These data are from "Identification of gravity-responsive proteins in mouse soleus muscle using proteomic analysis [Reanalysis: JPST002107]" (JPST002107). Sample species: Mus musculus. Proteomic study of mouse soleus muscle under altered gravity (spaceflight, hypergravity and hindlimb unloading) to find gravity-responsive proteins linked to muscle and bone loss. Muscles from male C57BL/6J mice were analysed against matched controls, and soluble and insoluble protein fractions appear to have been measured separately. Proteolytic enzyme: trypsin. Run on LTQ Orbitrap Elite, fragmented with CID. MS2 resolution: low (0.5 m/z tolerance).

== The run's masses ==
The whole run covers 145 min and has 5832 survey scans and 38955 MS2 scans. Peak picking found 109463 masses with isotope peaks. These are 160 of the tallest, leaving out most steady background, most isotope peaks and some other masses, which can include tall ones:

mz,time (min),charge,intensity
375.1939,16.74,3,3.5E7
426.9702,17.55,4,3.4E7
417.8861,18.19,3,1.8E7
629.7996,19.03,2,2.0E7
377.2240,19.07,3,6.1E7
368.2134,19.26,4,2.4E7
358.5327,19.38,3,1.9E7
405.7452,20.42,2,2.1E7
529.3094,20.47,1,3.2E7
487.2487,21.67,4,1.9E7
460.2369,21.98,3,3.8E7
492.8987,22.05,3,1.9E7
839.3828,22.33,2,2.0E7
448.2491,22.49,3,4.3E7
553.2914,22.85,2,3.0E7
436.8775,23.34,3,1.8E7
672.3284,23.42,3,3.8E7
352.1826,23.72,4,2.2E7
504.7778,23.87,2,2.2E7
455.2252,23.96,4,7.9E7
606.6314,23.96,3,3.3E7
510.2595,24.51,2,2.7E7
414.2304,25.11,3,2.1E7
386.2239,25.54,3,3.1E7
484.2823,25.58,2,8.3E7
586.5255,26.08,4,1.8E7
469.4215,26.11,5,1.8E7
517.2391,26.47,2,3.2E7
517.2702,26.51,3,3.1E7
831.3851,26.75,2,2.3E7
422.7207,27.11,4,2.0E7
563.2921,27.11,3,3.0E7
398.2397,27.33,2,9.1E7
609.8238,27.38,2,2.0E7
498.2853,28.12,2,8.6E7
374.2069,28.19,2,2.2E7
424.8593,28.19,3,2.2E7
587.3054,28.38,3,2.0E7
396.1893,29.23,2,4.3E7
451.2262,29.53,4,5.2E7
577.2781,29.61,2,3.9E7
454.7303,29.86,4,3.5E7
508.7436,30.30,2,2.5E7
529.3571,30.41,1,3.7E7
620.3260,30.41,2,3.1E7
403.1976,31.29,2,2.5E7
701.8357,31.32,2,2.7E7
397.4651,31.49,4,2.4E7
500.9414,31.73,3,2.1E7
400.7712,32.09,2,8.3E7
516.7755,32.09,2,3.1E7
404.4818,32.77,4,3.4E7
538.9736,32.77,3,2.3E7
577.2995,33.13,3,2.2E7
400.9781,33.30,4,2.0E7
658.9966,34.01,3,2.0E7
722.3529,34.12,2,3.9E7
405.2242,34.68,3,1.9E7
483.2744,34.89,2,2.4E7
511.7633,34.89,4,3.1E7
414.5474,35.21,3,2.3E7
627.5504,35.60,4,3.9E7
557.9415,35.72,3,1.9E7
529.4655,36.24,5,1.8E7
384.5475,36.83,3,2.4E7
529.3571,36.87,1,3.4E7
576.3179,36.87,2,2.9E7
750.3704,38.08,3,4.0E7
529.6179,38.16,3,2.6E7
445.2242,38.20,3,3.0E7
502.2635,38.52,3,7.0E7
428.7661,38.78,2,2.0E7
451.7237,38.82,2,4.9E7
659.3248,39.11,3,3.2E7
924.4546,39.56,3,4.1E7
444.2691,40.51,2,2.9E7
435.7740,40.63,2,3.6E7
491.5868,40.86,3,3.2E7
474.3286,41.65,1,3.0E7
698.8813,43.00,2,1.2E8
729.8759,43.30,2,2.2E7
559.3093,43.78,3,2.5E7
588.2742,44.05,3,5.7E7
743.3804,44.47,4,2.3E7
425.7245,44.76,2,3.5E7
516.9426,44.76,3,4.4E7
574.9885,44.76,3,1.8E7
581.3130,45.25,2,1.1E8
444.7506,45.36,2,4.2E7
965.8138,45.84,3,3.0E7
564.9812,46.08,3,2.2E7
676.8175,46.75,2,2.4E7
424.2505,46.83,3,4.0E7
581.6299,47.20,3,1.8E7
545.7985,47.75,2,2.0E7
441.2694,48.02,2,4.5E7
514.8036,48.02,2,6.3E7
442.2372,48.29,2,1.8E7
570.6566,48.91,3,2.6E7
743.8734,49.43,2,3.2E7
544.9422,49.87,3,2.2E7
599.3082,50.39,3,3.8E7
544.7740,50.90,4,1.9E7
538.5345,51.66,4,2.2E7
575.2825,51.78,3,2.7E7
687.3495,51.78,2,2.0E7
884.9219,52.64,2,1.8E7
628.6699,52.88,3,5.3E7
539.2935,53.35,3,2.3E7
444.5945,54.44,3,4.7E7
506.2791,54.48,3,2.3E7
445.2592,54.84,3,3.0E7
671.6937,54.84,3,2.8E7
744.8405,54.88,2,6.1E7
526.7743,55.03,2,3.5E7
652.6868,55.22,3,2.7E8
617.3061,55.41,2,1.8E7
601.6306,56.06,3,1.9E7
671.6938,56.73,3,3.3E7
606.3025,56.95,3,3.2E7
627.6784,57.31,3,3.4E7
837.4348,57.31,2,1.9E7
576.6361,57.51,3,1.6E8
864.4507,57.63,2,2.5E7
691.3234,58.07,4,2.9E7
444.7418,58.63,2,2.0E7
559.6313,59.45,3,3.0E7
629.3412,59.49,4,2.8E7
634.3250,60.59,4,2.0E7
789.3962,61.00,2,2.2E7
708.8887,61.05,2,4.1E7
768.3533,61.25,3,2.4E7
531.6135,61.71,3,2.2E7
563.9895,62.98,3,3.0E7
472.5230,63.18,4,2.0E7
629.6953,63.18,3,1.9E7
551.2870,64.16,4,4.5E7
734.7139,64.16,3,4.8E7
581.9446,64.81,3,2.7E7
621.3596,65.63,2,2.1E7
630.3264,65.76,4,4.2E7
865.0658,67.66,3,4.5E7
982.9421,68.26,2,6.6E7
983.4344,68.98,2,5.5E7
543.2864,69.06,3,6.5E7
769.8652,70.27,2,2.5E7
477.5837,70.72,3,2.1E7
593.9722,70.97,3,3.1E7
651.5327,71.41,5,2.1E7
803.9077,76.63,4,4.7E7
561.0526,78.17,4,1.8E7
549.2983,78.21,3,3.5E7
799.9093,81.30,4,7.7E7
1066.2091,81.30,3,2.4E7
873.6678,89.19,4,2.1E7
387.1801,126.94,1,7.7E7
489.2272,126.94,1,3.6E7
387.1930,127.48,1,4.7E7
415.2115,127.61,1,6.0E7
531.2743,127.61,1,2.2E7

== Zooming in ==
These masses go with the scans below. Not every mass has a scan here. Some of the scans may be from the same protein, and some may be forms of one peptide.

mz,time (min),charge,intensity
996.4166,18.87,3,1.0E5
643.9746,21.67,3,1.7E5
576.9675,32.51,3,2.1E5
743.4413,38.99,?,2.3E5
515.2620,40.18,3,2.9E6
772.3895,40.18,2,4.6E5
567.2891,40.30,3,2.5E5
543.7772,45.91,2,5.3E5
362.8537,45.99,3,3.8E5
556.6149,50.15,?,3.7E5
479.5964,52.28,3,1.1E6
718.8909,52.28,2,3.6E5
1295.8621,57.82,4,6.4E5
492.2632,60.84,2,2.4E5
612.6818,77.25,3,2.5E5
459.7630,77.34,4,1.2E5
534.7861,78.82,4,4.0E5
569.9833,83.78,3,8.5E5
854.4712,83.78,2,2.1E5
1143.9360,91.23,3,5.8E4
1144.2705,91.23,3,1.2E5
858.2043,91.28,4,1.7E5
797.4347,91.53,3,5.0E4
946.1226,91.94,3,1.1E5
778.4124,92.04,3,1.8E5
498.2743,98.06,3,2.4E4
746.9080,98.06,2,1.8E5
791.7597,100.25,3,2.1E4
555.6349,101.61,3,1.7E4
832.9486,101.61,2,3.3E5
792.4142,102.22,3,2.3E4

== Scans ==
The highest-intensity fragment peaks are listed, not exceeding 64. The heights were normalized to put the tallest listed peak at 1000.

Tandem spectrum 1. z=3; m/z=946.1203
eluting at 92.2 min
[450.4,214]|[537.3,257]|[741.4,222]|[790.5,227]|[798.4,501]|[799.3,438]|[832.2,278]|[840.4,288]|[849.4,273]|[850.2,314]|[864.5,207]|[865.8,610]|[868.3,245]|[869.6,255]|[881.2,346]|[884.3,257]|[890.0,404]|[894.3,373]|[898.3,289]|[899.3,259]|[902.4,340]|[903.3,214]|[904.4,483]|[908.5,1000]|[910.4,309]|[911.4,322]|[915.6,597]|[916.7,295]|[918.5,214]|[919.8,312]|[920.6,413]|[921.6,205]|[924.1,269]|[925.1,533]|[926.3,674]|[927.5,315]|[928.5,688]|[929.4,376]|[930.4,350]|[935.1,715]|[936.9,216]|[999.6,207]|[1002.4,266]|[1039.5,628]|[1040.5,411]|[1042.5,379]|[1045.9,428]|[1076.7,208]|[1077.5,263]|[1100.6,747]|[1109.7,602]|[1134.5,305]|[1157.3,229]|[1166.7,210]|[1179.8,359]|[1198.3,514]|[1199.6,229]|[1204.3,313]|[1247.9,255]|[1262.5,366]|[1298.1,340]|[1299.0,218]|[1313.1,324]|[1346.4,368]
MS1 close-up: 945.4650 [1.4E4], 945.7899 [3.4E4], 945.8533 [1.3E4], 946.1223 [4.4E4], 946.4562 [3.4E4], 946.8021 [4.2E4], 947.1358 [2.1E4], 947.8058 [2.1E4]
Annotation: 537.3 (y5), 741.4 (b12++), 798.4 (y7), 840.4 (b14-H2O++ or a7), 849.4 (b14++), 868.3 (b7), 926.3 (y8), 927.5 (y8 isotope), 1039.5 (y9), 1040.5 (y9 isotope), 1076.7 (b18++), 1179.8 (y20++)
Leading candidate: SINYC(cam)ETPKFQLDTVLQNFSSDTK isolated at M+1
Match probability: 0.60
Other candidates: SINYC(cam)ETPKFQLDTVLQN(deam)FSSDTK, probability 0.20; SINYC(cam)ETPKFQLDTVLQ(deam)NFSSDTK, probability 0.05; something else, probability 0.15
Source protein: Nebulin (Neb, A0A571BF46)

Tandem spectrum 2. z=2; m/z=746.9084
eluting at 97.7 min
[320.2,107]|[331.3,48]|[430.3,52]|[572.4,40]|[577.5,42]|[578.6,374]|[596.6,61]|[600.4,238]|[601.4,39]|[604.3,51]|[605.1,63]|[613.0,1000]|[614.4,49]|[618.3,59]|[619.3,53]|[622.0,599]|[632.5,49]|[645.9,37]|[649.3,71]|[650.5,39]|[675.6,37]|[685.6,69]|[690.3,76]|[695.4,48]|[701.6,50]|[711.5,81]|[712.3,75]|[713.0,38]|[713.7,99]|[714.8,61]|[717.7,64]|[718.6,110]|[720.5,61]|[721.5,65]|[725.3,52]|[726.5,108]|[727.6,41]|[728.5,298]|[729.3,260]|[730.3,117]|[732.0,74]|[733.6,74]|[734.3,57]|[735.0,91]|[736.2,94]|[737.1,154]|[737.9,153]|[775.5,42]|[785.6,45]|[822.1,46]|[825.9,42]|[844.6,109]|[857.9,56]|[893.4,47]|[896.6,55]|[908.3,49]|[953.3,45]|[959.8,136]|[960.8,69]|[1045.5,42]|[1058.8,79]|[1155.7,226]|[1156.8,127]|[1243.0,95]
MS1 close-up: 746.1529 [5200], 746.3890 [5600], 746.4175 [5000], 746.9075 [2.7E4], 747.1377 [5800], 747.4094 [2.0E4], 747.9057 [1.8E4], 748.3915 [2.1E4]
Annotation: 320.2 (b3-H2O), 331.3 (y3), 430.3 (y4), 578.6 (y11++), 600.4 (y6), 601.4 (y6 isotope), 613.0 (y12-H2O++), 622.0 (y12++), 649.3 (b6), 650.5 (b6 isotope), 713.7 (y7), 844.6 (y8), 893.4 (b8), 959.8 (y9), 960.8 (y9 isotope), 1045.5 (b10-H2O), 1058.8 (y10), 1155.7 (y11), 1156.8 (y11 isotope), 1243.0 (y12)
Leading candidate: YSSPVDMLGIVLAK
Match probability: 0.99
Source protein: Nebulin (Neb, A0A571BF46)

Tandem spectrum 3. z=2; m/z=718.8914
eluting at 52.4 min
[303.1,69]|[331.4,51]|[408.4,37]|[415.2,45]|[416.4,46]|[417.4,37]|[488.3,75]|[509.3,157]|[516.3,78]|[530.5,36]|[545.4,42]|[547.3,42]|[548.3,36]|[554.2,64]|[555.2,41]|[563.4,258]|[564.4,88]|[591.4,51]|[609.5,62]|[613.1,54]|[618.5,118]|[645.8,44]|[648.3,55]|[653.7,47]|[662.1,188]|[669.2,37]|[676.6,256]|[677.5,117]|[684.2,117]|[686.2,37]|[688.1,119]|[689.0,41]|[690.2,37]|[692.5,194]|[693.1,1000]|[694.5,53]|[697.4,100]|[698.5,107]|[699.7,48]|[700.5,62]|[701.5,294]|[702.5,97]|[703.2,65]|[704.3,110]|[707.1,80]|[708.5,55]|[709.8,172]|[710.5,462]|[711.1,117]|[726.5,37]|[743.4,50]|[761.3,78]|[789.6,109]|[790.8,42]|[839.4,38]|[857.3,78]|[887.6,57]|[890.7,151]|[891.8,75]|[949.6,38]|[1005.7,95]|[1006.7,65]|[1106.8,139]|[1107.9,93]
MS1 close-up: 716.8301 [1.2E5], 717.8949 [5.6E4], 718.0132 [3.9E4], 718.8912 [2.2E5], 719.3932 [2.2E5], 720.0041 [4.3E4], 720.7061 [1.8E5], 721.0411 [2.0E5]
Annotation: 415.2 (b4-NH3), 416.4 (y3), 545.4 (y4-H2O), 547.3 (b5), 563.4 (y4), 564.4 (y4 isotope), 618.5 (y10++), 648.3 (b6), 662.1 (y11++), 676.6 (y5), 677.5 (y5 isotope), 709.8 (precursor-H2O++), 743.4 (b7-H2O), 789.6 (y6), 890.7 (y7), 891.8 (y7 isotope), 1005.7 (y8), 1006.7 (y8 isotope), 1106.8 (y9), 1107.9 (y9 isotope)
Leading candidate: NSETDTIIFIRK
Match probability: 0.99
Source protein: Myosin-binding protein C, slow-type (Mybpc1, A0A571BEN1)

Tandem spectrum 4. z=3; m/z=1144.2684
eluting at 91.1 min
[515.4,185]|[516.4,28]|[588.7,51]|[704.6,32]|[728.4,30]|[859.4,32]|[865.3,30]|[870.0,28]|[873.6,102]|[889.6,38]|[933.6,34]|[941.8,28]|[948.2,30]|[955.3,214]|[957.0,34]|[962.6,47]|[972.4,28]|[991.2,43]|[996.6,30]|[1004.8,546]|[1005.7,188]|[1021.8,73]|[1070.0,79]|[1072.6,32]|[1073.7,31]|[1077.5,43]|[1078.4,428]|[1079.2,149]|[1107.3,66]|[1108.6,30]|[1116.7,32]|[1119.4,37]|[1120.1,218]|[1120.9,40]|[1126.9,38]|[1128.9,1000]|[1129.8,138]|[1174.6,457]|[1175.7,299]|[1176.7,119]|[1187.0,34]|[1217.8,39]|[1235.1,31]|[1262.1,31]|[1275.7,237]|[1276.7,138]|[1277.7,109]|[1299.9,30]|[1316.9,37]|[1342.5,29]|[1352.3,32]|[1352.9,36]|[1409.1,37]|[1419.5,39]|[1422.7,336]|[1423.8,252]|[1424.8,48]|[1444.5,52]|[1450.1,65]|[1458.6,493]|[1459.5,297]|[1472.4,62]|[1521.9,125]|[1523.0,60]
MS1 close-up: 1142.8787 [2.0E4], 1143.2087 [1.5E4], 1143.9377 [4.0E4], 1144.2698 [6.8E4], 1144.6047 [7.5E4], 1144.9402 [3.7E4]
Annotation: 515.4 (y5), 516.4 (y5 isotope), 704.6 (b6), 728.4 (y7), 873.6 (b8-NH3 or y8-H2O), 955.3 (b17++), 962.6 (y9), 1004.8 (b18++), 1078.4 (b19++), 1120.1 (b20-H2O++), 1128.9 (b20++), 1174.6 (y11), 1175.7 (y11 isotope), 1275.7 (y12), 1276.7 (y12 isotope), 1316.9 (b12), 1352.3 (b24++), 1422.7 (y13), 1423.8 (y13 isotope), 1458.6 (b26++), 1521.9 (y14), 1523.0 (y14 isotope)
Leading candidate: IHKLVIAN(deam)ALIEDEGEYVFTPDAYNVPLSAK
Match probability: 0.30
Other candidates: IHKLVIANALIEDEGEYVFTPDAYNVPLSAK isolated at M+1, probability 0.15; something else, probability 0.55
Source protein: Myosin-binding protein C, slow-type (Mybpc1, A0A571BEN1), if the peptide is right

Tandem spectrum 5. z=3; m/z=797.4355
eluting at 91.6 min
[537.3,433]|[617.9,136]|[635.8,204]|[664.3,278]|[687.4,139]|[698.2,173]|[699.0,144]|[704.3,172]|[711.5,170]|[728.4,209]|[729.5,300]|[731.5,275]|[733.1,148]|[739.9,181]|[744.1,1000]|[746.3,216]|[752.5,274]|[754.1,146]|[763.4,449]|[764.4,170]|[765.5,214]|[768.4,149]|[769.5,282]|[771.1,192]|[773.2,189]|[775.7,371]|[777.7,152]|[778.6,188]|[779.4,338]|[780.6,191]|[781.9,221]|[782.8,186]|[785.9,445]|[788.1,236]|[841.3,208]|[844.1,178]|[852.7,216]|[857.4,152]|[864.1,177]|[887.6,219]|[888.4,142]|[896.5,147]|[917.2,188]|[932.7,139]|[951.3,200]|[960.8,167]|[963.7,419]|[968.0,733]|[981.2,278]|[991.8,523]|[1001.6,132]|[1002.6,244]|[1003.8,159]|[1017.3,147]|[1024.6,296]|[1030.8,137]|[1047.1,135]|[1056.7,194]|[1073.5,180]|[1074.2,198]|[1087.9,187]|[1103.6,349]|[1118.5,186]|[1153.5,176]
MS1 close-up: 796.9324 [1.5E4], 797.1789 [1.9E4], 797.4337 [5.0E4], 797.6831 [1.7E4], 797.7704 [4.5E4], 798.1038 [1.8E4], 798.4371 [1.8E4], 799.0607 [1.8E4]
Annotation: 687.4 (y6), 711.5 (b6), 752.5 (b13++), 852.7 (b15++), 887.6 (y8), 888.4 (y8 isotope), 917.2 (b16++), 981.2 (b17++), 1002.6 (y9), 1003.8 (y9 isotope), 1030.8 (b18++), 1103.6 (y10)
Leading candidate: QRPDTLKFTSITDSLEQVLAK
Match probability: 0.90
Source protein: Nebulin (Neb, A0A571BF46)

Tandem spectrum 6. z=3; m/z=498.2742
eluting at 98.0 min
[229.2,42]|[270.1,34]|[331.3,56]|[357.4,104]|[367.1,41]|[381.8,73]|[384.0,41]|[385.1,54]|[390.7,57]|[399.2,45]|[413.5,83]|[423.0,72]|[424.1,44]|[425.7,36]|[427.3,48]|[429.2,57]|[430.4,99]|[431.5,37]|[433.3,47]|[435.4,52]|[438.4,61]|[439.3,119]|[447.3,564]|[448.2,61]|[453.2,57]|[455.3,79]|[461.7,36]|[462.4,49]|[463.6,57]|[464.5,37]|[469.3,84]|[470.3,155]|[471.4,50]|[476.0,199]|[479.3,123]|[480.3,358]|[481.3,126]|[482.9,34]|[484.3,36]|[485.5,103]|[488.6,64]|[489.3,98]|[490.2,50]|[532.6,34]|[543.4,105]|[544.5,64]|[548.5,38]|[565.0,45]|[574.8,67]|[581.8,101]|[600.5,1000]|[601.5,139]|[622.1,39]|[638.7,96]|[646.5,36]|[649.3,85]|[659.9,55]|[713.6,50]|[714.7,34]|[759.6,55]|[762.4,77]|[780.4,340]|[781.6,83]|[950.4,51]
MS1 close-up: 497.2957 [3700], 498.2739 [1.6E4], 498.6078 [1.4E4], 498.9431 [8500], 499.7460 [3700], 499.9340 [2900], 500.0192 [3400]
Same neutral mass as scan 2, in a different charge state and at about the same time. The peaks in common include scan 2's b6, y3, y4, y6 and y7.
Annotation: 331.3 (y3), 357.4 (y7++), 390.7 (b7++), 423.0 (y8++), 430.4 (y4), 431.5 (y4 isotope), 447.3 (b8++), 476.0 (b9++), 480.3 (y9++), 543.4 (y5), 581.8 (b11++), 600.5 (y6), 601.5 (y6 isotope), 638.7 (b12++), 649.3 (b6), 713.6 (y7), 762.4 (b7-H2O), 780.4 (b7), 781.6 (b7 isotope), 950.4 (b9)
Leading candidate: YSSPVDMLGIVLAK
Match probability: 0.99
Source protein: Nebulin (Neb, A0A571BF46)

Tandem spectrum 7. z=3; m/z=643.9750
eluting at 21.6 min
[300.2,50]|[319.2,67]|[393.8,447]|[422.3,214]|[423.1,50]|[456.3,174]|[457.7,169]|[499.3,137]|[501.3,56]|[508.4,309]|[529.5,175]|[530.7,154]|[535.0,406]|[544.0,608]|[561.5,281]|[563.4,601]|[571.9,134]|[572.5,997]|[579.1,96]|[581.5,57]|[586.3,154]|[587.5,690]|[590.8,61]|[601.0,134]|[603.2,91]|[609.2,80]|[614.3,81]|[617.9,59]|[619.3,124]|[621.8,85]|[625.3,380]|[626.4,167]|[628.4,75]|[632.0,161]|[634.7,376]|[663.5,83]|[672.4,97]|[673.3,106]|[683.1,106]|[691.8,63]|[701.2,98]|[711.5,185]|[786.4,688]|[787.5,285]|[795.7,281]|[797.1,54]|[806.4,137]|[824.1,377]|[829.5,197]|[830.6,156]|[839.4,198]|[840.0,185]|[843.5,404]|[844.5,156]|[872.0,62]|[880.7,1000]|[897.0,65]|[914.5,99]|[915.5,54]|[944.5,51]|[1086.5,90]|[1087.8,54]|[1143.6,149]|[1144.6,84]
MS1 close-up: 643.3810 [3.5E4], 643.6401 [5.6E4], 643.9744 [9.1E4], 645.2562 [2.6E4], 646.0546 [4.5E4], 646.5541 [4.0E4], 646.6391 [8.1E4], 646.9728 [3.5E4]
Annotation: 457.7 (b9++), 499.3 (b10-H2O++), 508.4 (b10++), 563.4 (b11-H2O++), 572.5 (b11++), 601.0 (y10++ or b12++), 625.3 (y4-H2O), 626.4 (y4-H2O isotope), 824.1 (y14++), 914.5 (b9), 1143.6 (b11), 1144.6 (b11 isotope)
Leading candidate: VPSLTMTSPTQGSWM(ox)YK
Match probability: 0.85
Other candidates: something else, probability 0.15
Source protein: Leucine-rich repeat neuronal protein 4 (Lrrn4, P59383)

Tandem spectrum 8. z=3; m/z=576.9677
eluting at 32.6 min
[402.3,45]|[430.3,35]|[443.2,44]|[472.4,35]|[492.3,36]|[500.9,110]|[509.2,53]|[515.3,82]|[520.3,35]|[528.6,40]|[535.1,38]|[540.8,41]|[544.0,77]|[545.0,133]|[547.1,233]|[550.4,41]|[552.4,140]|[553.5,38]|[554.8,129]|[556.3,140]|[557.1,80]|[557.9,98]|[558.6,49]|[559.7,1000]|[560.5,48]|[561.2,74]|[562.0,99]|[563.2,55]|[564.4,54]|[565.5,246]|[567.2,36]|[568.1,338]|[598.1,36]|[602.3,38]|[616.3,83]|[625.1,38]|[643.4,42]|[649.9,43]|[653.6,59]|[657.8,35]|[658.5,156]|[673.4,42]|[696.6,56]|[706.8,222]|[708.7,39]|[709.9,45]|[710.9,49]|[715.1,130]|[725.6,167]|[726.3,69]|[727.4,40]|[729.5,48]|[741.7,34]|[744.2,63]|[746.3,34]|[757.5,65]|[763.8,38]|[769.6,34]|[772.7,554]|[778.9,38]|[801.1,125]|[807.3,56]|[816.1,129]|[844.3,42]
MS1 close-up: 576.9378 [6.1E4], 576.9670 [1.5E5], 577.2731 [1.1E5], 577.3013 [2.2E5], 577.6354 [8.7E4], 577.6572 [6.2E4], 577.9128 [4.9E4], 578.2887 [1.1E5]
Annotation: 402.3 (y3), 500.9 (y8++), 515.3 (y4), 616.3 (b5), 643.4 (y5), 715.1 (y12++), 729.5 (b6), 757.5 (y6), 772.7 (y13++), 844.3 (b7)
Leading candidate: K(cam)DGEEIDKNQINIR
Match probability: 0.35
Other candidates: (cam)-KDGEEIDKNQINIR, probability 0.25; KDGEE(cam)IDKNQINIR, probability 0.05; KD(cam)GEEIDKNQINIR, probability 0.05; something else, probability 0.30
Source protein: Myosin-binding protein C, slow-type (Mybpc1, A0A571BEN1), if the peptide is right

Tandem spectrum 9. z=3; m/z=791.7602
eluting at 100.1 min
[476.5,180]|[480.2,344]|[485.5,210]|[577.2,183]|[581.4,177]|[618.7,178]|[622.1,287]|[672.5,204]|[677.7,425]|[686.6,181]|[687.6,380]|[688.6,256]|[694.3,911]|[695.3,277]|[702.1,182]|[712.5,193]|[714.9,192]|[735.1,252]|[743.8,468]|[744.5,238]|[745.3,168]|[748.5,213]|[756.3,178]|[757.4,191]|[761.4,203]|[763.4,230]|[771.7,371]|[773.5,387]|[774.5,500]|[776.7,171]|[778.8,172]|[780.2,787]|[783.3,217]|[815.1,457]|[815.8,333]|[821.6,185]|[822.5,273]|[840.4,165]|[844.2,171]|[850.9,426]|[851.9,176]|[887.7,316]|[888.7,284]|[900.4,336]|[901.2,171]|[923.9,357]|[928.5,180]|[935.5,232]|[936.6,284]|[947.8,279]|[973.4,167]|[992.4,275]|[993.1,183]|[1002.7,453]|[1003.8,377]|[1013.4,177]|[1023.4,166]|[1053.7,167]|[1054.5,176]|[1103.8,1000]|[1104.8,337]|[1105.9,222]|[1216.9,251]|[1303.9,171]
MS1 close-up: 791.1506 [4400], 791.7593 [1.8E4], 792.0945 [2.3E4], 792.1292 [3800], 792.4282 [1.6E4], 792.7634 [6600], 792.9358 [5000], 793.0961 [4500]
Relative to scan 5, this peptide measures about 17.03 Da lighter. The peaks in common include scan 5's y6, y8, y9 and y10. Moved by the same mass, divided by the ion's charge: scan 5's b15++ to 844.2.
Annotation: 480.2 (b4), 485.5 (b8++), 581.4 (b5), 686.6 (b12++), 687.6 (y6), 694.3 (b6 or y13-H2O++), 735.1 (b13-H2O++), 776.7 (y14++), 822.5 (b7), 844.2 (b15++), 887.7 (y8), 947.8 (y17++), 1002.7 (y9), 1053.7 (y19++ or b9-NH3), 1103.8 (y10), 1104.8 (y10 isotope), 1216.9 (y11), 1303.9 (y12)
Leading candidate: (pyro)-QRPDTLKFTSITDSLEQVLAK
Match probability: 0.98
Source protein: Nebulin (Neb, A0A571BF46)

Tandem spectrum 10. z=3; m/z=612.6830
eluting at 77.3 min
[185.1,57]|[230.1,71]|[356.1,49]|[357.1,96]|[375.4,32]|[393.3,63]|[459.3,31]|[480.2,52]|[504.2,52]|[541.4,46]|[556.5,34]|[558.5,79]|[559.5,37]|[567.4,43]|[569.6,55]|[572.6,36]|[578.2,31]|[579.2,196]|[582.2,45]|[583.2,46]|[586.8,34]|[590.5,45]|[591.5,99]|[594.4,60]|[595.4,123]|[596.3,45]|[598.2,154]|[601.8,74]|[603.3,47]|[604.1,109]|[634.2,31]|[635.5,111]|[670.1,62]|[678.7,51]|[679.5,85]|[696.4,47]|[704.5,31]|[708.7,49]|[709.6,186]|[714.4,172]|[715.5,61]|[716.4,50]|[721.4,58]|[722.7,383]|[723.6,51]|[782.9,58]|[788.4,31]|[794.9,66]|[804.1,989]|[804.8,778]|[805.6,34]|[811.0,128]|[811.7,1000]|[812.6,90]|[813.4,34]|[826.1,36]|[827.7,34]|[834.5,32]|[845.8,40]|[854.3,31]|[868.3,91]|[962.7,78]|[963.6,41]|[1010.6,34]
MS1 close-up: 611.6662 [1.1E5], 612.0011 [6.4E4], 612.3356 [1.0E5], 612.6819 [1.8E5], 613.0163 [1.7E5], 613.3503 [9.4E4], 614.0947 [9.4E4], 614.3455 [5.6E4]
Annotation: 230.1 (b2), 393.3 (b3), 459.3 (y4), 480.2 (b4), 558.5 (y5), 559.5 (y5 isotope), 567.4 (b5), 579.2 (y16+++), 586.8 (y11++), 590.5 (b11++), 635.5 (y12++), 714.4 (y7), 715.5 (y7 isotope), 722.7 (y14++), 804.1 (y15++), 827.7 (y8), 868.3 (y16++)
Leading candidate: TKYSSPVDMLGVVLAKK
Match probability: 0.99
Source protein: Nebulin (Neb, A0A571BF46)

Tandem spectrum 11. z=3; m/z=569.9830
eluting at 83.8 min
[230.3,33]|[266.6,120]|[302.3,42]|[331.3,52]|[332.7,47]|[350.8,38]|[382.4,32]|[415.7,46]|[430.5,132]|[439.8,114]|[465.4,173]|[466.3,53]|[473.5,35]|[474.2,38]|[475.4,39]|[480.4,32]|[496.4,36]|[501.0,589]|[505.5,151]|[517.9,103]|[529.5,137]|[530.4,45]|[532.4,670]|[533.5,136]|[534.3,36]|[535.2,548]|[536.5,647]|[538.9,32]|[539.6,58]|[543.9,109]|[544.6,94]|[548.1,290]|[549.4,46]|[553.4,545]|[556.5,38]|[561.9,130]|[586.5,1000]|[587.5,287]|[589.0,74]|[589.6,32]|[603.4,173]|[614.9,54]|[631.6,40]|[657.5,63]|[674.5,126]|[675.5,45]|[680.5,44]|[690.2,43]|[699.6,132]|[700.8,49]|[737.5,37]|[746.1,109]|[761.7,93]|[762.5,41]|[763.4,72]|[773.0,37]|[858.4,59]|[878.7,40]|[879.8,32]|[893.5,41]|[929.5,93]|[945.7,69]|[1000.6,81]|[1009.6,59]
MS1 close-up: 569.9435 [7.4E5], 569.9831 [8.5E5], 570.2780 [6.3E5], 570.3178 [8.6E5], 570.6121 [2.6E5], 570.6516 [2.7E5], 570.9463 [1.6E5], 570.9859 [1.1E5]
Compared with scan 10, this peptide measures about 128.10 Da lighter. Shared peaks include scan 10's b2 and b4. Moved by the same mass, divided by the ion's charge: scan 10's y4 to 331.3 (y3 here), y5 to 430.5 (y4 here), y7 to 586.5 (y6 here), y8 to 699.6 (y7 here), y16+++ to 536.5 (y15+++ here).
Annotation: 230.3 (b2), 331.3 (y3), 430.5 (y4), 439.8 (b8++), 473.5 (y9++), 480.4 (b4), 505.5 (b9++), 529.5 (y5), 530.4 (y5 isotope), 536.5 (y15+++), 549.4 (b5-H2O), 561.9 (b10++), 586.5 (y6), 587.5 (y6 isotope), 614.9 (y12++), 699.6 (y7), 746.1 (b14++), 763.4 (b7), 945.7 (y9), 1009.6 (b9)
Leading candidate: TKYSSPVDMLGVVLAK
Match probability: 0.99
Source protein: Nebulin (Neb, A0A571BF46)

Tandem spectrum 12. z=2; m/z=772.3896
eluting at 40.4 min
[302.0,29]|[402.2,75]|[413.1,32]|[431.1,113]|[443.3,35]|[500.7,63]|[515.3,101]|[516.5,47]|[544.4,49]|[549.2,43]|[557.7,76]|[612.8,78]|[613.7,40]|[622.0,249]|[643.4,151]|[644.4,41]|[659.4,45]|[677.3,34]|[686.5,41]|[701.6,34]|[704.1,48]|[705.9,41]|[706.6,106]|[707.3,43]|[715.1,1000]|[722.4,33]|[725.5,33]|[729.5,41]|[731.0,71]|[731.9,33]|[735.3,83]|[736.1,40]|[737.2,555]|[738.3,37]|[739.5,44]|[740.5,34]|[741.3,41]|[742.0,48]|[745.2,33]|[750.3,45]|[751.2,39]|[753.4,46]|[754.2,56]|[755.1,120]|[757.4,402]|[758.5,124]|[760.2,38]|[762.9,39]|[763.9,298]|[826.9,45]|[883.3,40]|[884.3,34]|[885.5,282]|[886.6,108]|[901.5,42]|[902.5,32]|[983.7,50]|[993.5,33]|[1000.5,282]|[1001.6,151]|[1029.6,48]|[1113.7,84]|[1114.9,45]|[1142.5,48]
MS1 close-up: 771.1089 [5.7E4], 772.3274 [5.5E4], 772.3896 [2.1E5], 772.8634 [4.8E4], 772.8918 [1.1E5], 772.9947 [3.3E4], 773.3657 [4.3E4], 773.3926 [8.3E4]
Annotation: 302.0 (b3), 402.2 (y3), 413.1 (b4-H2O), 431.1 (b4), 443.3 (y7++), 515.3 (y4), 516.5 (y4 isotope), 544.4 (b5), 622.0 (y10++), 643.4 (y5), 644.4 (y5 isotope), 659.4 (b6), 715.1 (y12++), 757.4 (y6), 758.5 (y6 isotope), 883.3 (b8-H2O), 885.5 (y7), 886.6 (y7 isotope), 901.5 (b8), 1000.5 (y8), 1001.6 (y8 isotope), 1113.7 (y9), 1114.9 (y9 isotope), 1142.5 (b10)
Leading candidate: DGEEIDKNQINIR
Match probability: 0.99
Source protein: Myosin-binding protein C, slow-type (Mybpc1, A0A571BEN1)

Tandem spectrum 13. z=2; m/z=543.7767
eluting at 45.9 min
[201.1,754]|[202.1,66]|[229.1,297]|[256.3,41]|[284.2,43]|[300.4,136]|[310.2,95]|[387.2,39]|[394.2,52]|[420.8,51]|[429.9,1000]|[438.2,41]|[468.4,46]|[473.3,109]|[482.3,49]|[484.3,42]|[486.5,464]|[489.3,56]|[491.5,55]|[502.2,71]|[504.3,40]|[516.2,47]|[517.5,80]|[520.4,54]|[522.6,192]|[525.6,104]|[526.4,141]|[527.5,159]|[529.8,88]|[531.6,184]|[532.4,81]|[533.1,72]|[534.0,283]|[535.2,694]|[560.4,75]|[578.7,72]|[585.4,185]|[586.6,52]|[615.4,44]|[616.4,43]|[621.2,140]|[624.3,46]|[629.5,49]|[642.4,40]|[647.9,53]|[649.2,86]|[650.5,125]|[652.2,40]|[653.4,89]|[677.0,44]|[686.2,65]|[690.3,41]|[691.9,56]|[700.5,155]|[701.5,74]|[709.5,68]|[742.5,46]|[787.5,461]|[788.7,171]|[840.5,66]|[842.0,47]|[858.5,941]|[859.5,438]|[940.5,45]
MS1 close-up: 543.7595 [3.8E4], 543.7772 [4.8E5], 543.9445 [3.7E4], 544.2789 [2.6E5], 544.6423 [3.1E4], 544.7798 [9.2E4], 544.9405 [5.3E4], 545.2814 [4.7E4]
Annotation: 201.1 (a2), 229.1 (b2), 300.4 (b3), 310.2 (y2), 387.2 (b4), 429.9 (y7++), 438.2 (y3), 484.3 (b5-H2O), 486.5 (y8++), 502.2 (b5), 535.2 (precursor-H2O++), 585.4 (y4), 586.6 (y4 isotope), 649.2 (b6), 700.5 (y5), 701.5 (y5 isotope), 787.5 (y6), 788.7 (y6 isotope), 840.5 (y7-H2O), 858.5 (y7), 859.5 (y7 isotope), 940.5 (b8)
Leading candidate: DIASDFKYK
Match probability: 0.99
Source protein: Nebulin (Neb, A0A571BF46)

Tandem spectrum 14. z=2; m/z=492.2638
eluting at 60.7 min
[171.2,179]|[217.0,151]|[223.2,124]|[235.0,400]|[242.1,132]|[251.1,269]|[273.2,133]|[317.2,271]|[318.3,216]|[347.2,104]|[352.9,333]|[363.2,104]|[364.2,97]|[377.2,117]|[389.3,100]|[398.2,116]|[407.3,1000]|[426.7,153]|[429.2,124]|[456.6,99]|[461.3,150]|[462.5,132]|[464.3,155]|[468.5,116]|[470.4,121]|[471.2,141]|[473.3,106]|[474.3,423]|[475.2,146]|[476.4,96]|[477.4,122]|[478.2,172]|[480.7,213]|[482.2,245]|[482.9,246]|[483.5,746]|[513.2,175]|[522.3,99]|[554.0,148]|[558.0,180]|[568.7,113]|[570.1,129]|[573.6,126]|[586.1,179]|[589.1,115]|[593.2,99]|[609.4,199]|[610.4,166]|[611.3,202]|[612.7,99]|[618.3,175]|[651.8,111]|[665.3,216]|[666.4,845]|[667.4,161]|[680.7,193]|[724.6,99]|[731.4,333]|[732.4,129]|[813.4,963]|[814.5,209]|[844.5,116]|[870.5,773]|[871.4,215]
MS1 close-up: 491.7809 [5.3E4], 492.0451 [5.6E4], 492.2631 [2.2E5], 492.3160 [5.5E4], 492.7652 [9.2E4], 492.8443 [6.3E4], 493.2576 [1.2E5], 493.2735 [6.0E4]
Annotation: 171.2 (b2), 407.3 (y7++), 483.5 (precursor-H2O++), 522.3 (y4), 609.4 (y5 or b6), 666.4 (y6), 667.4 (y6 isotope), 813.4 (y7), 814.5 (y7 isotope), 870.5 (y8), 871.4 (y8 isotope)
Leading candidate: IGFGSFVEK
Match probability: 0.50
Other candidates: LGFGSFVEK, probability 0.50
Source protein: Integrin beta-1 (Itgb1, P09055) (or a close relative)

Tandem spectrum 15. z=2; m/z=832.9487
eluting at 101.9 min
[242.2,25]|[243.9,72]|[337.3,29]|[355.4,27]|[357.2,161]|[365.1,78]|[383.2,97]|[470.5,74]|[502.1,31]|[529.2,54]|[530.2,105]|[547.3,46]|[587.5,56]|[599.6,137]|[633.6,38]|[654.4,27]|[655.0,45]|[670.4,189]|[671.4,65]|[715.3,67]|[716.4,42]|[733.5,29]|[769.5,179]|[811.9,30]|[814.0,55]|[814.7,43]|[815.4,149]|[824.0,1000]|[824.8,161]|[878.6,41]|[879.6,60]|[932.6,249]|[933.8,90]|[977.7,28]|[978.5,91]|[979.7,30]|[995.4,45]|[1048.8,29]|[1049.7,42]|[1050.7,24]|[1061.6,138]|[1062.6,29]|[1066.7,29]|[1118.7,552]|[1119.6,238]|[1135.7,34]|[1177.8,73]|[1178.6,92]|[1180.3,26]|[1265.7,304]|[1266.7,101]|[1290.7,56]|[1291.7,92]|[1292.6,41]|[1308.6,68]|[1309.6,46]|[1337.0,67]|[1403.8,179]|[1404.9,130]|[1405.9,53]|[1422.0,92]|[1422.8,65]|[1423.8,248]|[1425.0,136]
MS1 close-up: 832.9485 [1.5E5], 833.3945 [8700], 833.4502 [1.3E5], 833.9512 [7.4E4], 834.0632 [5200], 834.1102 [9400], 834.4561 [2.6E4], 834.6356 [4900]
Annotation: 242.2 (b2), 357.2 (y3), 383.2 (b4-NH3), 470.5 (y4), 529.2 (b5-H2O), 530.2 (b5-NH3), 547.3 (b5), 587.5 (b6-NH3), 599.6 (y5), 633.6 (y11++), 670.4 (y6), 671.4 (y6 isotope), 733.5 (b7), 769.5 (y7), 824.0 (precursor-H2O++), 932.6 (y8), 933.8 (y8 isotope), 978.5 (b9-NH3), 979.7 (b9-NH3 isotope), 995.4 (b9), 1049.7 (b10-NH3), 1050.7 (b10-NH3 isotope), 1061.6 (y9), 1062.6 (y9 isotope), 1066.7 (b10), 1118.7 (y10), 1119.6 (y10 isotope), 1178.6 (b11-NH3), 1265.7 (y11), 1266.7 (y11 isotope), 1290.7 (b12-H2O), 1291.7 (b12-NH3), 1292.6 (b12-NH3 isotope), 1308.6 (b12), 1309.6 (b12 isotope), 1403.8 (b13-H2O), 1404.9 (b13-H2O isotope), 1423.8 (y13), 1425.0 (y13 isotope)
Leading candidate: QLSAFGEYVAEILPK
Match probability: 0.99
Source protein: NADH dehydrogenase [ubiquinone] iron-sulfur protein 3, mitochondrial (Ndufs3, Q9DCT2)

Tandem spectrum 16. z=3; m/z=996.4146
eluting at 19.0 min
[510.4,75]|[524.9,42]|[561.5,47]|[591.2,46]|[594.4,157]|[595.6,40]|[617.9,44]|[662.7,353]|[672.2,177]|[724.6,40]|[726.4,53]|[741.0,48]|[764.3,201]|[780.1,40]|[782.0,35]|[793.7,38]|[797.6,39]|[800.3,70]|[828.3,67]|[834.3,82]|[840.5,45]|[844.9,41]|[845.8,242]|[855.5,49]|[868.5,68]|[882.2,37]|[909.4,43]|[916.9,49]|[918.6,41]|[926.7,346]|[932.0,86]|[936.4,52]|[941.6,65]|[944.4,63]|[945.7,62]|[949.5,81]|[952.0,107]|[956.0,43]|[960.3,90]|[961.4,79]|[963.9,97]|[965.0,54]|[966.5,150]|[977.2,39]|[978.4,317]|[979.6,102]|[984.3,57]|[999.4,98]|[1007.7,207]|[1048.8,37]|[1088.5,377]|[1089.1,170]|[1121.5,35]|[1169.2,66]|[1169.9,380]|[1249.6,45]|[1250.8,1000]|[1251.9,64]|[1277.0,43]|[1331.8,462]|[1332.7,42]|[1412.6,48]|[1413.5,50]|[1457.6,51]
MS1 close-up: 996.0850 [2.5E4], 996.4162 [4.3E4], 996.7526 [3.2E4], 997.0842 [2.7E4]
Annotation: 726.4 (y6-NH3), 800.3 (y7), 926.7 (y15++), 1121.5 (b19++), 1250.8 (b21++), 1412.6 (y24++)
Leading candidate: C(cam)TDPKFQGPTC(cam)ETC(cam)QTC(cam)LGVC(cam)AEHK isolated at M+3
Match probability: 0.20
Other candidates: C(cam)TDPKFQ(deam)GPTC(cam)ETC(cam)QTC(cam)LGVC(cam)AEHK isolated at M+2, probability 0.10; something else, probability 0.70
Source protein: Integrin beta-1 (Itgb1, P09055), if the peptide is right

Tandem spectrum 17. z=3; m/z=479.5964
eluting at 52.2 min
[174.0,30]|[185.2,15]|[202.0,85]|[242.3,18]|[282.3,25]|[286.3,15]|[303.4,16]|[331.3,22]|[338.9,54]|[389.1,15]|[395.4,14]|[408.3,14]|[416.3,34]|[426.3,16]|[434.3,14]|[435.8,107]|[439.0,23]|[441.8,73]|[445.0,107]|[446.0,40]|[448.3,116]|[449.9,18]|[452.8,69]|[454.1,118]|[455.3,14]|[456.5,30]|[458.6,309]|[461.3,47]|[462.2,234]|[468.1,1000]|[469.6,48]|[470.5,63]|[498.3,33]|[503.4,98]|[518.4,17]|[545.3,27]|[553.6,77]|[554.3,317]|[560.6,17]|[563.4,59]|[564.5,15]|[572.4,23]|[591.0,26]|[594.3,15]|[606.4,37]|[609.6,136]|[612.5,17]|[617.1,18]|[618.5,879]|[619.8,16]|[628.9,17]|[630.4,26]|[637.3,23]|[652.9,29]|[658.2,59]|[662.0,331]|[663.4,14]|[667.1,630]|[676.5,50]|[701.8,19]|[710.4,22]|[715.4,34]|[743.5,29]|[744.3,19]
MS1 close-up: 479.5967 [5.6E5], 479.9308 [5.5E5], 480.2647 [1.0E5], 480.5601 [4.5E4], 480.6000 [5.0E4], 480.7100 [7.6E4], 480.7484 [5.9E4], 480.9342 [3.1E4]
Same neutral mass as scan 3, in a different charge state and at about the same time. The peaks in common include that scan's y3, y4, y5, y10++ and y11++.
Annotation: 174.0 (a2), 202.0 (b2), 331.3 (b3), 416.3 (y3), 435.8 (y11-H2O+++), 503.4 (y8++), 554.3 (y9++), 563.4 (y4), 564.5 (y4 isotope), 609.6 (y10-H2O++), 618.5 (y10++), 662.0 (y11++), 676.5 (y5)
Leading candidate: NSETDTIIFIRK
Match probability: 0.99
Source protein: Myosin-binding protein C, slow-type (Mybpc1, A0A571BEN1)

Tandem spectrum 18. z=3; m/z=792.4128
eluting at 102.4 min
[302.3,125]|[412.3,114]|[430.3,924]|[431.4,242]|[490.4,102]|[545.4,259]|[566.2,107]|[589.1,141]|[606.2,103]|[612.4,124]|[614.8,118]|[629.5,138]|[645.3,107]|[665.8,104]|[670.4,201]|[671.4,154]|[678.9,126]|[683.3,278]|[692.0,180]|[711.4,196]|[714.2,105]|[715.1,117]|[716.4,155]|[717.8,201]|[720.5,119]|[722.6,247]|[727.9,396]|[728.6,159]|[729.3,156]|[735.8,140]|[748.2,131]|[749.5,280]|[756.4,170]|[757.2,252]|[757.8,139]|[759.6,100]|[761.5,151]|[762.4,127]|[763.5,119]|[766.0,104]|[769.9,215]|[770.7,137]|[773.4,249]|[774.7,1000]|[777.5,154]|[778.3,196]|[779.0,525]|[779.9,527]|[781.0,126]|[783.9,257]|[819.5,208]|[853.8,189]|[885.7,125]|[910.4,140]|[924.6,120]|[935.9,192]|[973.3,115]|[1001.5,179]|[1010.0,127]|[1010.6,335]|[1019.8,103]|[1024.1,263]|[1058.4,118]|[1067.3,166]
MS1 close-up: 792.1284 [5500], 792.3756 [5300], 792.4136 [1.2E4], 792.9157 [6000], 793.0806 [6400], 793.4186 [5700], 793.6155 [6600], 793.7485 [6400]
Annotation: no ion series assigned
Leading candidate: none found

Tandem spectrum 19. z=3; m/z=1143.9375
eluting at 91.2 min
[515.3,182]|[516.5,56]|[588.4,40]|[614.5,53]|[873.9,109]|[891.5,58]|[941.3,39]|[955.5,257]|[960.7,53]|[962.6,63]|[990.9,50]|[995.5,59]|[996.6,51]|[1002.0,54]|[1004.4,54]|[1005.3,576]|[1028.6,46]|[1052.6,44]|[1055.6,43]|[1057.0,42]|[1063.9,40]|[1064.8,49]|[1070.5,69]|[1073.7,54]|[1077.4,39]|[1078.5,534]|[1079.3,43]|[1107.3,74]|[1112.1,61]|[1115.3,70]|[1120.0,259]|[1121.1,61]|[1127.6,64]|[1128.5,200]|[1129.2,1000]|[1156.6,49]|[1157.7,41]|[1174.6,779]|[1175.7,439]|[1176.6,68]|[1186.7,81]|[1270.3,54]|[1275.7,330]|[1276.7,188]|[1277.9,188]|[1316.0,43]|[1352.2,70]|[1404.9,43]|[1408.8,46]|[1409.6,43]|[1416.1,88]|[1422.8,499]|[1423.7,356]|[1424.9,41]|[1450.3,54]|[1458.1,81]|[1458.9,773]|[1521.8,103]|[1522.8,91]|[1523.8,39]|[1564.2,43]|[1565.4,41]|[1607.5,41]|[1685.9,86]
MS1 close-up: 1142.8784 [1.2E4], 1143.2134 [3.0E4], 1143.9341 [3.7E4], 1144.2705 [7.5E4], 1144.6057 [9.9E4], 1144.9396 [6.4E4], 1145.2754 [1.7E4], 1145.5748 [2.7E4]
Annotation: 515.3 (y5), 516.5 (y5 isotope), 614.5 (y6), 873.9 (b16++), 891.5 (y8), 955.5 (b17++), 960.7 (b9), 962.6 (y9), 995.5 (b18-H2O++), 1073.7 (b10), 1078.5 (b19++), 1120.0 (b20-H2O++ or b20-NH3++), 1128.5 (b20++), 1156.6 (y11-H2O), 1157.7 (y11-H2O isotope), 1174.6 (y11), 1175.7 (y11 isotope), 1186.7 (b11), 1270.3 (b23++), 1275.7 (y12), 1276.7 (y12 isotope), 1316.0 (b12), 1408.8 (b25++), 1422.8 (y13), 1423.7 (y13 isotope), 1458.1 (b26++), 1521.8 (y14), 1522.8 (y14 isotope)
Leading candidate: IHKLVIANALIEDEGEYVFTPDAYNVPLSAK
Match probability: 0.90
Source protein: Myosin-binding protein C, slow-type (Mybpc1, A0A571BEN1)

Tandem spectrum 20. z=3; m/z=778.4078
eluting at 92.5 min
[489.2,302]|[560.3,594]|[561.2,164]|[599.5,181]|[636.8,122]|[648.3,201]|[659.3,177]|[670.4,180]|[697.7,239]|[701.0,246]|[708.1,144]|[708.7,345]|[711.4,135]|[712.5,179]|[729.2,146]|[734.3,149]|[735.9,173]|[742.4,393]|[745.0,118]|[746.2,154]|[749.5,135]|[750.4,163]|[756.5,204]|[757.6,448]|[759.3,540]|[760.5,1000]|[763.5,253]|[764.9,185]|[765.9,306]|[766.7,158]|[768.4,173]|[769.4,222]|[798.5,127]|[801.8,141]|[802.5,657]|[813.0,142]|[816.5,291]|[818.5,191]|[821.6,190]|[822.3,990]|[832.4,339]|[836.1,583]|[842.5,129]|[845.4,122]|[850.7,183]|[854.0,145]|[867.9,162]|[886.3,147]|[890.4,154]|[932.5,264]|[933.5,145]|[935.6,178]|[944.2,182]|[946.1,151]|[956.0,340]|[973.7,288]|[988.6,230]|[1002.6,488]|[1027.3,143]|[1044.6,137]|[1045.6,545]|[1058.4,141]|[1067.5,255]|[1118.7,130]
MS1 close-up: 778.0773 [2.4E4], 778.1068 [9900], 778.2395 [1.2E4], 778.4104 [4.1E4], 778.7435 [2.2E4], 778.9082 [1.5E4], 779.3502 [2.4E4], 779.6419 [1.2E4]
Compared with scan 15, the neutral mass is about 668.32 Da heavier. Recurring here: that scan's y5, y6 and y10.
Annotation: 560.3 (y10++), 599.5 (y5), 636.8 (b12++), 670.4 (y6), 712.5 (y13++), 832.4 (b15++), 867.9 (b16++), 932.5 (y8 or b17++), 1044.6 (y9-NH3), 1045.6 (b19++), 1118.7 (y10)
Leading candidate: SDVTHKQ(deam)LSAFGEYVAEILPK
Match probability: 0.65
Other candidates: something else, probability 0.35
Source protein: NADH dehydrogenase [ubiquinone] iron-sulfur protein 3, mitochondrial (Ndufs3, Q9DCT2), if the peptide is right

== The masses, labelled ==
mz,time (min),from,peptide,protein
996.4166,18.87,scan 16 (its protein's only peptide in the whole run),C(cam)TDPKFQGPTC(cam)ETC(cam)QTC(cam)LGVC(cam)AEHK isolated at M+3 (only a guess),"Itgb1, if the peptide is right (rests on one peptide)"
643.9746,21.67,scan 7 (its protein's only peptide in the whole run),VPSLTMTSPTQGSWM(ox)YK,Lrrn4 (rests on one peptide)
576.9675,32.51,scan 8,K(cam)DGEEIDKNQINIR (only a guess),"Mybpc1, if the peptide is right"
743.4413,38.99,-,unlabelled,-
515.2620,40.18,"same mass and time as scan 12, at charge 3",DGEEIDKNQINIR,Mybpc1
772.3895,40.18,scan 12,DGEEIDKNQINIR,Mybpc1
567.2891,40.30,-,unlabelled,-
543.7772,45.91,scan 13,DIASDFKYK,Neb
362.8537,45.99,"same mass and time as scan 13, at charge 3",DIASDFKYK,Neb
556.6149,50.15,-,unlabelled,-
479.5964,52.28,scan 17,NSETDTIIFIRK,Mybpc1
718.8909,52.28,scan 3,NSETDTIIFIRK,Mybpc1
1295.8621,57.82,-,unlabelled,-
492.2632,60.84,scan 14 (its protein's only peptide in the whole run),IGFGSFVEK (I or L uncertain),Itgb1 (or a close relative) (rests on one peptide)
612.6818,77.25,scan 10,TKYSSPVDMLGVVLAKK,Neb
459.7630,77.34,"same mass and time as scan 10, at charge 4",TKYSSPVDMLGVVLAKK,Neb
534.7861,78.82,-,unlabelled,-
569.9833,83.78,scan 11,TKYSSPVDMLGVVLAK,Neb
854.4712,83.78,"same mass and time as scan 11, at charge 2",TKYSSPVDMLGVVLAK,Neb
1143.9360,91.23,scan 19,IHKLVIANALIEDEGEYVFTPDAYNVPLSAK,Mybpc1
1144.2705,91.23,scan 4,IHKLVIAN(deam)ALIEDEGEYVFTPDAYNVPLSAK (only a guess),"Mybpc1, if the peptide is right"
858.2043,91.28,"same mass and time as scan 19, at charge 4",IHKLVIANALIEDEGEYVFTPDAYNVPLSAK,Mybpc1
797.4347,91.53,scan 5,QRPDTLKFTSITDSLEQVLAK,Neb
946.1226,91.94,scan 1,SINYC(cam)ETPKFQLDTVLQNFSSDTK isolated at M+1 (modification uncertain),Neb
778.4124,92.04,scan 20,SDVTHKQ(deam)LSAFGEYVAEILPK (uncertain),"Ndufs3, if the peptide is right"
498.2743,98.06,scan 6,YSSPVDMLGIVLAK,Neb
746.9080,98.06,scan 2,YSSPVDMLGIVLAK,Neb
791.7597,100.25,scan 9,(pyro)-QRPDTLKFTSITDSLEQVLAK,Neb
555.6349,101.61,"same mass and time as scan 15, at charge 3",QLSAFGEYVAEILPK,Ndufs3
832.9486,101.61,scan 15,QLSAFGEYVAEILPK,Ndufs3
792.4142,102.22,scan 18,unlabelled,-

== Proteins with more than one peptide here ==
- Scans 1, 2, 5, 6, 9, 10, 11 and 13: 6 peptides of Nebulin (Neb, A0A571BF46). These scans cover residues 393-416, 2296-2304, 2593-2609, 3567-3580 and 3659-3679 of its 7488 residues.
- Scans 3, 12, 17 and 19: 3 peptides of Myosin-binding protein C, slow-type (Mybpc1, A0A571BEN1). These scans cover residues 472-502 and 845-869 of its 1139 residues. Scans 4 and 8 may belong here too.